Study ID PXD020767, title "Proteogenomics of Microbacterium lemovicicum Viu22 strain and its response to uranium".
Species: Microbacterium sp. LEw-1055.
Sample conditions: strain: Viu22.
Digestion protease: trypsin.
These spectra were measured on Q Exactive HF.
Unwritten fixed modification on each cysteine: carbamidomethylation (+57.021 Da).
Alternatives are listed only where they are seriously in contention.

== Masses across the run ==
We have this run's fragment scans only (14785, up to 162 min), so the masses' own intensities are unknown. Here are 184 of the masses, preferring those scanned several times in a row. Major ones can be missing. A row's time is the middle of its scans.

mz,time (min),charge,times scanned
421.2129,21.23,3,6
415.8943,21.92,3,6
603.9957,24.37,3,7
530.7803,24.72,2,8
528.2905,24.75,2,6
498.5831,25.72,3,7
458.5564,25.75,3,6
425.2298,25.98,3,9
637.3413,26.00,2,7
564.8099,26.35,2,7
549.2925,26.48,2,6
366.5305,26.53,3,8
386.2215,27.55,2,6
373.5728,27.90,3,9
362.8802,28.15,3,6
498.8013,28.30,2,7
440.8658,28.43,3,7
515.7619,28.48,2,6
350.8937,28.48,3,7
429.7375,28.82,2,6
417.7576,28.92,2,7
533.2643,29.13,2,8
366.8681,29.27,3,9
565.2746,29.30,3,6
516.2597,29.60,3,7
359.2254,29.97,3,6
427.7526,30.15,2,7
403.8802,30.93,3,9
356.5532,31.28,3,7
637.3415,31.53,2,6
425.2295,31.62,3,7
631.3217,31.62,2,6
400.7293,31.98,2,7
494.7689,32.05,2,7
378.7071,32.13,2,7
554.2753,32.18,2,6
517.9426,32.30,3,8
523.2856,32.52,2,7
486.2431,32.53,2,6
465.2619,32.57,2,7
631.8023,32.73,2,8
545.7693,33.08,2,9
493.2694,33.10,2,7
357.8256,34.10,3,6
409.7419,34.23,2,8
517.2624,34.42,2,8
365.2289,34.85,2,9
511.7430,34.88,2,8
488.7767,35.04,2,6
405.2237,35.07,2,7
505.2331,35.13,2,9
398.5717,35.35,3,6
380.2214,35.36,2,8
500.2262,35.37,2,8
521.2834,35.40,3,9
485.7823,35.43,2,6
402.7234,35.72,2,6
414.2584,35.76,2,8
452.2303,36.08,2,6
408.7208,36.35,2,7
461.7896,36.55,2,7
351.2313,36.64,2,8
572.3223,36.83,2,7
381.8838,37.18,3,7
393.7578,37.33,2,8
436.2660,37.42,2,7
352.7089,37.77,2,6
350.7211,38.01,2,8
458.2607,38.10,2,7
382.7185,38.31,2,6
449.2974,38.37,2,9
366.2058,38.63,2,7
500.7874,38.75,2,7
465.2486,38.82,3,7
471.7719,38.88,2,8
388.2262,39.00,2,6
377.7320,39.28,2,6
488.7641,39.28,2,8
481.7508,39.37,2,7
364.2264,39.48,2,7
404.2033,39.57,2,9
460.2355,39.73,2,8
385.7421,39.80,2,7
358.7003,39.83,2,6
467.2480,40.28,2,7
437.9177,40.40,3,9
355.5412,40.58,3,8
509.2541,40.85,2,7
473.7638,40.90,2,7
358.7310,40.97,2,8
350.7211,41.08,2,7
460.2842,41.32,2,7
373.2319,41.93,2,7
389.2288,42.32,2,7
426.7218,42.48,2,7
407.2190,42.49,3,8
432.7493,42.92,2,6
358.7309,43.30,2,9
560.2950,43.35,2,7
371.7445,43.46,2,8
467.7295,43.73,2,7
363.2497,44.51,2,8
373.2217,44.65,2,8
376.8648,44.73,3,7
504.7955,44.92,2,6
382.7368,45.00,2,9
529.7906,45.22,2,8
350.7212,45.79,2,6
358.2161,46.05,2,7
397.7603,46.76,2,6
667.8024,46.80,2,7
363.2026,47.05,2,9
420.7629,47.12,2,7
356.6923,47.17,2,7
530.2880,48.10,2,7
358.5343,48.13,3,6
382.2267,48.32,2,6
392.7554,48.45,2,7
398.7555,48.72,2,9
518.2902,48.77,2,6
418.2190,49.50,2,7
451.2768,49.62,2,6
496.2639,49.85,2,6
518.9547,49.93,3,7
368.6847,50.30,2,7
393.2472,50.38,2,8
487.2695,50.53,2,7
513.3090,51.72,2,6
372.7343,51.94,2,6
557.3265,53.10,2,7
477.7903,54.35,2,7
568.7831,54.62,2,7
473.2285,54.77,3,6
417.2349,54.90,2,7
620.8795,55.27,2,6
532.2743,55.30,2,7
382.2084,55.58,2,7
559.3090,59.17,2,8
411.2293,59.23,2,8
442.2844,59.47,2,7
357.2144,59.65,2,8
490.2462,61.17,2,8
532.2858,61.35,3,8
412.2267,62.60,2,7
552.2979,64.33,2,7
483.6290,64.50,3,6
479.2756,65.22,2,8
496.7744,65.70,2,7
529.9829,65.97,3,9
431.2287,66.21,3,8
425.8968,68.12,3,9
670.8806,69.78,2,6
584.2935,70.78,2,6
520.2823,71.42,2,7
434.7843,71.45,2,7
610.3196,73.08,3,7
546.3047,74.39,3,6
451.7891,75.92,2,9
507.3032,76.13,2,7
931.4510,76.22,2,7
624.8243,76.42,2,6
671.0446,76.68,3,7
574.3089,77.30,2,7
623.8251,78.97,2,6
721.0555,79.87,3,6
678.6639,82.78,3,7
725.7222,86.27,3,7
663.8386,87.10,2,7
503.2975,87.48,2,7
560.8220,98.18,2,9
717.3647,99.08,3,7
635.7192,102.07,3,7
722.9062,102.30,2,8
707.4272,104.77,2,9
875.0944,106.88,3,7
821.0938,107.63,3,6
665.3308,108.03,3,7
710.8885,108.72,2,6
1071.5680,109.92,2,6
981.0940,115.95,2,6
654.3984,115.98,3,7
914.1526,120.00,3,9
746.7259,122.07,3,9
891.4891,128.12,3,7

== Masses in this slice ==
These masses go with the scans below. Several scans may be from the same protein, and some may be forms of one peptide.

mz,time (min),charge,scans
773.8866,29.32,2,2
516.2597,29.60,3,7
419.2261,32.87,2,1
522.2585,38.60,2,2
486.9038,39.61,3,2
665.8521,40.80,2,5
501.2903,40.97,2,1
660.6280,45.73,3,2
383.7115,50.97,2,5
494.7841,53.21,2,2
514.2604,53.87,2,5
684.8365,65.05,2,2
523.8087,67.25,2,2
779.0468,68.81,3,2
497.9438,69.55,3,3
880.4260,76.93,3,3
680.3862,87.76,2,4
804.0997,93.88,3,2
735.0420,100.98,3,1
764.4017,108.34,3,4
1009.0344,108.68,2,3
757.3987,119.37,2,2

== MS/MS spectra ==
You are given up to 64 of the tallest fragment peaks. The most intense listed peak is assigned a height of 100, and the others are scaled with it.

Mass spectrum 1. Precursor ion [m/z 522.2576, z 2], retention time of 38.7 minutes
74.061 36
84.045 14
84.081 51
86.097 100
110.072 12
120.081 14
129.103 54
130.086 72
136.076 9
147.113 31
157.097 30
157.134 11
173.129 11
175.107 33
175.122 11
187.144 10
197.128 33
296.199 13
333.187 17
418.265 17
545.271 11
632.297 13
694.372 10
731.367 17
Identified fragments: y1 +K 147.113 | y4 +TGI 418.265 | y6 +FE 694.372 | y1-H2O 129.103 | y1-NH3 130.086 | a1 74.061 | a2 175.107 | imm(E-H2O) 84.045 | imm(K-NH3) 84.081 | imm(L/I) 86.097 | imm(F) 120.081
Assignment: TTM[+15.9949]FETGIK
How sure: high, 90%
Probable second peptide in the scan: LTVVSPDTGR [z=2] - y3 333.187 | y5 545.271 | y6 632.297 | y7 731.367

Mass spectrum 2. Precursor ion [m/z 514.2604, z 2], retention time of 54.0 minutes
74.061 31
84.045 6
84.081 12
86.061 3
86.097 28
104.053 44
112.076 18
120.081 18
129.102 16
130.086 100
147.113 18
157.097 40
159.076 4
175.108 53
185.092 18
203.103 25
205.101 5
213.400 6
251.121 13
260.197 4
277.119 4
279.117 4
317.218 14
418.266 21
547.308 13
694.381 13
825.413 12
Relative to scan 1, this peptide measures about 15.99 Da lighter. Recurring here: scan 1's y1, y4 and y6.
Identified fragments: y1 +K 147.113 | y2 +I 260.197 | y3 +G 317.218 | y4 +T 418.266 | y5 +E 547.308 | y6 +F 694.381 | y7 +M 825.413 | b2 +TT 203.103 | y1-H2O 129.102 | y1-NH3 130.086 | b2-H2O 185.092 | a1 74.061 | a2 175.108 | internal TG 159.076 | internal MF-CO 251.121 | internal FE 277.119 | internal MF 279.117 | imm(E-H2O) 84.045 | imm(K-NH3) 84.081 | imm(L/I) 86.097 | imm(M) 104.053 | imm(F) 120.081
Assignment: TTMFETGIK
How sure: very high, 99%

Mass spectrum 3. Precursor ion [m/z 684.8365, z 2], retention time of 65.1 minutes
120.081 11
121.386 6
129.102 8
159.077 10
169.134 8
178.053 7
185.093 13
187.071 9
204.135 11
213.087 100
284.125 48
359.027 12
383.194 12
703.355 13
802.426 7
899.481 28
Identified fragments: y2 +GK 204.135 | y7 703.355 | y8 +V 802.426 | y9 +P 899.481 | b2 +DA 187.071 | b3 +P 284.125 | y1-H2O 129.102 | a2 159.077 | internal PD-CO 185.093 | internal PD 213.087 | internal DAPV 383.194
Assignment: DAPDAPVADLAEGK
How sure: high, 90%

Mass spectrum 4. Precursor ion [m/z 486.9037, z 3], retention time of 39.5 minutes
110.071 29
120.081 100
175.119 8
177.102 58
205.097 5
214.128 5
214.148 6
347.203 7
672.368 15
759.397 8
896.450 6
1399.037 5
Identified fragments: y1 +R 175.119 | y3 +AT 347.203 | y6 +PID 672.368 | y7 +S 759.397 | y8 +H 896.450 | b2 +GF 205.097 | a2 177.102 | imm(H) 110.071 | imm(F) 120.081
Assignment: GFGATEHSPIDATR
How sure: high, 90%

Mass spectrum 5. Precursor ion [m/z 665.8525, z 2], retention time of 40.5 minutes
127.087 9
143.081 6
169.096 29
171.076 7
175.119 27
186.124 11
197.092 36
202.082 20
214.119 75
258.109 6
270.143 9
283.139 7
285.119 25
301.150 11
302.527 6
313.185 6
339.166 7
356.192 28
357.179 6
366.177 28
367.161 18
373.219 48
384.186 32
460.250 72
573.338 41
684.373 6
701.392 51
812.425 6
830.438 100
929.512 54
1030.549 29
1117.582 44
Identified fragments: y1 +R 175.119 | y3 +PT 373.219 | y4 +S 460.250 | y5 +L 573.338 | y6 +Q 701.392 | y7 +E 830.438 | y8 +V 929.512 | y9 +T 1030.549 | y10 +S 1117.582 | b2 +VN 214.119 | b3 +S 301.150 | y3-NH3 356.192 | y6-NH3 684.373 | y7-H2O 812.425 | b2-NH3 197.092 | b3-H2O 283.139 | b4-H2O 384.186 | a2 186.124 | internal NS 202.082 | internal EQ 258.109 | internal VEQ-H2O 339.166 | internal VEQ 357.179
Assignment: VNSTVEQLSPTR
How sure: very high, 99%

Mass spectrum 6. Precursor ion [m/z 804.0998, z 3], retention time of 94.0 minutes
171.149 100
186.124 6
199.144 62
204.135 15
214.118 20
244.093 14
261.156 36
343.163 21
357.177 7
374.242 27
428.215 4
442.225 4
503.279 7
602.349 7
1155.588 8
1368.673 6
Identified fragments: y2 +GK 204.135 | y3 +G 261.156 | y4 +L 374.242 | y5 +E 503.279 | y6 +V 602.349 | b2 +VV 199.144 | y2-H2O 186.124 | a2 171.149 | internal VN 214.118 | internal NE 244.093 | internal VNE 343.163 | internal NEL 357.177 | internal NELA 428.215
Assignment: VVVNELAGTTRDPVDEIVELGGK
How sure: high, 90%

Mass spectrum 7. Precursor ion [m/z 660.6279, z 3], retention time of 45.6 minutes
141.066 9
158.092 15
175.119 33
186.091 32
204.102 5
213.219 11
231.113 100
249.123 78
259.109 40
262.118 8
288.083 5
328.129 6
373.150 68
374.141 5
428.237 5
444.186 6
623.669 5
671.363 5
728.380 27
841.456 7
Identified fragments: nothing assigned
Assignment: unknown

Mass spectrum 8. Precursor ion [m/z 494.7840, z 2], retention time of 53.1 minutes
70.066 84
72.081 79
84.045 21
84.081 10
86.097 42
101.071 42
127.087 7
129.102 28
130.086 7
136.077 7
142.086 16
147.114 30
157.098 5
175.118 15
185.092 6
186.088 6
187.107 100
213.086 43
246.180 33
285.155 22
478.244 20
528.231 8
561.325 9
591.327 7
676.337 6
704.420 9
Identified fragments: y1 +R 175.118 | y4 +TAM 478.244 | y5 +I 591.327 | y6 +L 704.420 | b2 +VG 157.098 | b3 +Q 285.155 | a2 129.102 | imm(V) 72.081 | imm(Q-NH3) 84.045 | imm(L/I) 86.097 | imm(Q) 101.071
Assignment: VGQLITAMR
How sure: very high, 98%

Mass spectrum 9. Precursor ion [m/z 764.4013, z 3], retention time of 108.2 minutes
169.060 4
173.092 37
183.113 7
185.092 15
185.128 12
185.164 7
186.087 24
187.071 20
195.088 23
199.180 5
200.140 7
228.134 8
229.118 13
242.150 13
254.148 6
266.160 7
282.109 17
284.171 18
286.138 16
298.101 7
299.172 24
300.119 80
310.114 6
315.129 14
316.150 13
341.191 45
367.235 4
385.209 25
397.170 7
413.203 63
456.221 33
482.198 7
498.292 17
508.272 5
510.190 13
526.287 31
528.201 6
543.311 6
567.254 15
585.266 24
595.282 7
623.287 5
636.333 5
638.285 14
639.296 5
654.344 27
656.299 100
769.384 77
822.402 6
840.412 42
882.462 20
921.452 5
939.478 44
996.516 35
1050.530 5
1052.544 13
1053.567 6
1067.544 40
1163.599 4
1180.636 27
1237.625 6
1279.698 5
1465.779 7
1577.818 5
Identified fragments: y2 +HK 284.171 | y3 +G 341.191 | y4 +D 456.221 | y5 +E 585.266 | y6 +A 656.299 | y7 +I 769.384 | y8 +L 882.462 | y9 +N 996.516 | y10 +A 1067.544 | y11 +L 1180.636 | y12 +V 1279.698 | y14 +GE 1465.779 | b2 +TA 173.092 | y2-H2O 266.160 | y5-H2O 567.254 | y6-H2O 638.285 | y10-NH3 1050.530 | y11-NH3 1163.599 | a3 242.150 | internal GE-H2O 169.060 | internal PS 185.092 | internal LA 185.128 | internal QG 186.087 | internal GE 187.071 | internal GH 195.088 | internal NL-CO 200.140 | internal NL 228.134 | internal DL 229.118 | internal PSD-H2O 282.109 | internal GEV 286.138 | internal LQG 299.172 | internal PSD 300.119 | internal DGH 310.114 | internal QGE 315.129 | internal SDL 316.150 | internal PSDL 413.203 | internal PSDLL 526.287 | internal PSDLLQ 654.344
Assignment: TAPSDLLQGEVLANLIAEDGHK
How sure: very high, 99%

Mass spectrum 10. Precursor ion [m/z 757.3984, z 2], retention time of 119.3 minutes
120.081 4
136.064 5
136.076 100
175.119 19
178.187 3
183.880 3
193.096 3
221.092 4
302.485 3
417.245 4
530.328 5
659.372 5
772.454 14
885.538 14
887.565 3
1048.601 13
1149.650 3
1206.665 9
Identified fragments: y1 +R 175.119 | y3 +LE 417.245 | y4 +I 530.328 | y5 +E 659.372 | y6 +L 772.454 | y7 +L 885.538 | y8 +Y 1048.601 | y9 +T 1149.650 | y10 +G 1206.665 | internal GY-CO 193.096 | internal GY 221.092 | imm(Y) 136.076
Assignment: SGYGTYLLEILER
How sure: very high, 99%

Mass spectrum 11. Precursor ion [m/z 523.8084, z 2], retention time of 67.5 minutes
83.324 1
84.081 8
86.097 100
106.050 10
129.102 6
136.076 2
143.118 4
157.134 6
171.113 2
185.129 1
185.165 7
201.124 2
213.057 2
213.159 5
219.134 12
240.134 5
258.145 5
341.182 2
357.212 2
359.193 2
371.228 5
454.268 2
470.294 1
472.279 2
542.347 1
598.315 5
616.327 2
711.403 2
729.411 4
Identified fragments: y1 +S 106.050 | y2 +L 219.134 | b2 +EK 258.145 | b3 +T 359.193 | b6 +SGL 616.327 | b7 +L 729.411 | y2-H2O 201.124 | b2-H2O 240.134 | b3-H2O 341.182 | b6-H2O 598.315 | b7-H2O 711.403 | internal GL-CO 143.118 | internal GL 171.113 | internal LV-CO 185.165 | internal LV 213.159 | internal SGLL 371.228 | imm(K-NH3) 84.081 | imm(L/I) 86.097
Assignment: EKTSGLLVLS
How sure: very high, 99%

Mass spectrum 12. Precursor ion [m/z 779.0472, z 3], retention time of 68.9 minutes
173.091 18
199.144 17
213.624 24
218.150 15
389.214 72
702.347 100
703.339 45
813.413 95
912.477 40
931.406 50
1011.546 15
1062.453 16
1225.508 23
Identified fragments: y2 +AK 218.150 | y4 +GN 389.214 | y7 +PTD 702.347 | y10 +GGD 931.406 | y11 +M 1062.453 | y12 +Y 1225.508 | b2 +TA 173.091 | b9 813.413 | b10 +V 912.477 | b11 +V 1011.546 | internal VV 199.144
Assignment: TAGKDPATAVVVYMGGDPTDGNAK
How sure: high, 90%

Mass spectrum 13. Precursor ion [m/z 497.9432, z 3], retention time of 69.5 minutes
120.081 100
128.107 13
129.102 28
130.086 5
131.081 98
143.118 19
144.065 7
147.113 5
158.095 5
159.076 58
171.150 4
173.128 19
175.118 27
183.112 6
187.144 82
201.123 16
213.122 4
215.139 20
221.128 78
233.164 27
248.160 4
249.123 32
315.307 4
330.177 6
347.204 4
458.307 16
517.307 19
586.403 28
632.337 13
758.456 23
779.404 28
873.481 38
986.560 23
Identified fragments: y1 +R 175.118 | y4 +GIL 458.307 | y5 +K 586.403 | y7 +GD 758.456 | y8 +D 873.481 | y9 +I 986.560 | b2 +SA 159.076 | a2 131.081 | internal VT-CO 173.128 | internal VT-H2O 183.112 | internal VT 201.123 | internal TF-CO 221.128 | internal TF 249.123 | imm(F) 120.081
Assignment: SAVTFIDGDKGILR
How sure: very high, 99%

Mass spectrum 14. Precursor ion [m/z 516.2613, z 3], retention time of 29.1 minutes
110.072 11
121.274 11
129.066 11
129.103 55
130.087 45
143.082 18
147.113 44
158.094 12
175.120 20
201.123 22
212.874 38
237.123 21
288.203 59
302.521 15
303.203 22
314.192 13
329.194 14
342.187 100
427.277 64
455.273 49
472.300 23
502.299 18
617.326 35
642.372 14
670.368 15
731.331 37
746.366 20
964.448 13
Identified fragments: y1 +K 147.113 | y3 +GV 303.203 | y5 +AQ 502.299 | y6 +D 617.326 | y7 +E 746.366 | y9 +SM 964.448 | b3 +RGQ 342.187 | b4 +I 455.273 | b6 +QS 670.368 | y1-H2O 129.103 | y1-NH3 130.087 | a3 314.192 | a4 427.277 | a6 642.372
Assignment: RGQIQSMEDAQGVK
How sure: very high, 99%

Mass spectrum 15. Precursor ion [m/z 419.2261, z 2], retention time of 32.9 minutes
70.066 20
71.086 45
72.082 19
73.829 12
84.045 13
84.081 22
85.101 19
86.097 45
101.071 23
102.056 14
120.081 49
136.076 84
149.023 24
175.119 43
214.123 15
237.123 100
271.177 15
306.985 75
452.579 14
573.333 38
Identified fragments: nothing assigned
Assignment: no confident match

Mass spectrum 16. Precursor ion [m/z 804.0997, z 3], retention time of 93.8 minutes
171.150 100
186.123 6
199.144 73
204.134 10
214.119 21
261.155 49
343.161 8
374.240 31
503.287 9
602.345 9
Same precursor as scan 6 and at about the same time. The peaks in common include that scan's b2, y2, y3, y4, y5 and y6.
Identified fragments: y2 +GK 204.134 | y3 +G 261.155 | y4 +L 374.240 | y5 +E 503.287 | y6 +V 602.345 | b2 +VV 199.144 | y2-H2O 186.123 | a2 171.150 | internal VN 214.119 | internal VNE 343.161
Assignment: VVVNELAGTTRDPVDEIVELGGK
How sure: high, 90%

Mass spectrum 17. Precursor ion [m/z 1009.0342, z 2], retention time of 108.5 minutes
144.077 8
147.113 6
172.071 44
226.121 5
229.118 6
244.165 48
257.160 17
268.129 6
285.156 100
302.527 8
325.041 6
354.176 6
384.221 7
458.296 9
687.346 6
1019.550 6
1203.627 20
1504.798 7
Identified fragments: y1 +K 147.113 | y2 +P 244.165 | y4 +TL 458.296 | y11 1203.627 | y14 +TSL 1504.798 | b2 +NG 172.071 | b3 +L 285.156 | b4 +V 384.221 | b3-NH3 268.129 | a2 144.077 | a3 257.160 | internal VE 229.118
Assignment: NGLVETSLGQAIFNDTLPK
How sure: high, 90%

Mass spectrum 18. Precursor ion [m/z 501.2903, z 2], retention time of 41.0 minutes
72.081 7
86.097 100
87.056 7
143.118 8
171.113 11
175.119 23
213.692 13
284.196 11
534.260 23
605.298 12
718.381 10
Identified fragments: y1 +R 175.119 | y6 534.260 | y7 +A 605.298 | y8 +L 718.381 | b2 +GI 171.113 | b3 +I 284.196 | a2 143.118 | imm(L/I) 86.097
Assignment: GIILAGGSGTR
How sure: high, 85%
Competing matches: GIILAGGTGSR - very low, 5%
The fragments do not clearly separate these candidates.

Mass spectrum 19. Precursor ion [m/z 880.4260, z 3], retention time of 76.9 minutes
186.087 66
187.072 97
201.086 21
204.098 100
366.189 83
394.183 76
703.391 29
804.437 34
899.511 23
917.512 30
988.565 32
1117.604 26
Identified fragments: y2 +NA 204.098 | b4 394.183 | b7 +PLV 703.391 | b8 +T 804.437 | b9 +L 917.512 | b10 +A 988.565 | b11 +E 1117.604 | y2-H2O 186.087 | y2-NH3 187.072 | b9-H2O 899.511 | a4 366.189 | internal AE 201.086
Assignment: AANHPLVTLAETM[+15.9949]DEGADKAAELANA
How sure: high, 90%

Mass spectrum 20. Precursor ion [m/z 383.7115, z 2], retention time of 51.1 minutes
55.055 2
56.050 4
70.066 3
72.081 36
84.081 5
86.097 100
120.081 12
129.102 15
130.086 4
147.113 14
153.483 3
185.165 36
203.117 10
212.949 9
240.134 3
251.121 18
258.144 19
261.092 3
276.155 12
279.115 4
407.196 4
Identified fragments: nothing assigned
Assignment: none found

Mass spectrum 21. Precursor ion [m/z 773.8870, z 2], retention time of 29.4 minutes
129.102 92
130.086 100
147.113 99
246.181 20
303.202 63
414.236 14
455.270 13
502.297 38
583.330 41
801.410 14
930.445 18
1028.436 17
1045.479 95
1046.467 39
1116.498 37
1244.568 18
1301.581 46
Same neutral mass as scan 14, in a different charge state and at about the same time. Shared peaks include that scan's b4, y1, y3 and y5.
Identified fragments: y1 +K 147.113 | y2 +V 246.181 | y3 +G 303.202 | y5 +AQ 502.297 | b4 455.270 | b5 +Q 583.330 | b7 +SM 801.410 | b8 +E 930.445 | b9 +D 1045.479 | b10 +A 1116.498 | b11 +Q 1244.568 | b12 +G 1301.581 | y1-H2O 129.102 | y1-NH3 130.086 | y4-NH3 414.236 | b9-NH3 1028.436
Assignment: RGQIQSMEDAQGVK
How sure: very high, 99%

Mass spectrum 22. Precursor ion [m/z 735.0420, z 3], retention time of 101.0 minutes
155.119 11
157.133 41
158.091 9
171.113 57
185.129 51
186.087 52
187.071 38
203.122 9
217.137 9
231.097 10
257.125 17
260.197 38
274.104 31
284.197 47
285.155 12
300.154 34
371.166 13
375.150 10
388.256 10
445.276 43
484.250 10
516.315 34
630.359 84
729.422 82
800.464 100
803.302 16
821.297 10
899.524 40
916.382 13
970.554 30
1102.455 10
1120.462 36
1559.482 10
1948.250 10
Identified fragments: y2 +IK 260.197 | y3 +Q 388.256 | y4 +G 445.276 | y5 +A 516.315 | y6 +N 630.359 | y7 +V 729.422 | y8 +A 800.464 | y9 +V 899.524 | y10 +A 970.554 | b3 +SGE 274.104 | b4 +T 375.150 | b11 1120.462 | b8-H2O 803.302 | b9-H2O 916.382 | b11-H2O 1102.455 | internal IA-CO 157.133 | internal NA-CO 158.091 | internal AV 171.113 | internal IA 185.129 | internal NA 186.087 | internal GE 187.071 | internal ET 231.097 | internal AGQ 257.125 | internal LAV 284.197 | internal AVN 285.155 | internal IAD 300.154 | internal NAGQ 371.166
Assignment: SGETEDTTIADLAVAVNAGQIK
How sure: very high, 99%

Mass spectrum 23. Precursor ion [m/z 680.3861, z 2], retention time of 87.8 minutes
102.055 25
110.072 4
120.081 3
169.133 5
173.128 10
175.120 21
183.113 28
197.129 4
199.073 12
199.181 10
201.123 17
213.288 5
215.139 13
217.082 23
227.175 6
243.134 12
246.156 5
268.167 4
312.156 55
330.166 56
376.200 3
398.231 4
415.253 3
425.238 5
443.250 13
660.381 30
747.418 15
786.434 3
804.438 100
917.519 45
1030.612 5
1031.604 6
Identified fragments: y1 +R 175.120 | y2 +A 246.156 | y6 660.381 | y7 +S 747.418 | y8 +G 804.438 | y9 +L 917.519 | y10 +L 1030.612 | b2 +LS 201.123 | b3 +E 330.166 | b4 +L 443.250 | y3-NH3 376.200 | y8-H2O 786.434 | b2-H2O 183.113 | b3-H2O 312.156 | b4-H2O 425.238 | a2 173.128 | a4 415.253 | internal PV-CO 169.133 | internal PV 197.129 | internal SE-H2O 199.073 | internal LL-CO 199.181 | internal EL-CO 215.139 | internal SE 217.082 | internal LL 227.175 | internal EL 243.134 | internal PVA 268.167 | imm(E) 102.055 | imm(F) 120.081
Assignment: LSELLGSPVAFAR
How sure: very high, 99%

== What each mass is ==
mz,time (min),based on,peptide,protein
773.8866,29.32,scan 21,RGQIQSMEDAQGVK,-
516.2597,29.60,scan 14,RGQIQSMEDAQGVK,-
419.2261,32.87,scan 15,unknown,-
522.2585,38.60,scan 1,TTM[+15.9949]FETGIK,-
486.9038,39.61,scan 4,GFGATEHSPIDATR,-
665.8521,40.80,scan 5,VNSTVEQLSPTR,-
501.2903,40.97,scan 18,GIILAGGSGTR,rfbA
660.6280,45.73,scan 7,unknown,-
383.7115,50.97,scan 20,unknown,-
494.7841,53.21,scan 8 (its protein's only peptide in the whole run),VGQLITAMR,adenosine deaminase (A0A147FC71) (rests on one peptide)
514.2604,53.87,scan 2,TTMFETGIK,-
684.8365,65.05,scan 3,DAPDAPVADLAEGK,-
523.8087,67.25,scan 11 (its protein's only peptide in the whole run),EKTSGLLVLS,Superoxide dismutase (A0A4Y3QQS7) (rests on one peptide)
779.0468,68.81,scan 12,TAGKDPATAVVVYMGGDPTDGNAK,-
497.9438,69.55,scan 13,SAVTFIDGDKGILR,-
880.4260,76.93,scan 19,AANHPLVTLAETM[+15.9949]DEGADKAAELANA,-
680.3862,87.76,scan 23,LSELLGSPVAFAR,-
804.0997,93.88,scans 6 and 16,VVVNELAGTTRDPVDEIVELGGK,-
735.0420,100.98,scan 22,SGETEDTTIADLAVAVNAGQIK,eno
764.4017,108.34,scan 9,TAPSDLLQGEVLANLIAEDGHK,-
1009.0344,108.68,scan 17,NGLVETSLGQAIFNDTLPK,-
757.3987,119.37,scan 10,SGYGTYLLEILER,rfbA

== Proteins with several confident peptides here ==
- Scans 10 and 18: 2 peptides of Glucose-1-phosphate thymidylyltransferase (rfbA, A0A2T7WXP7, Microbacterium testaceum). These scans cover residues 3-13 and 275-287 of its 290 residues.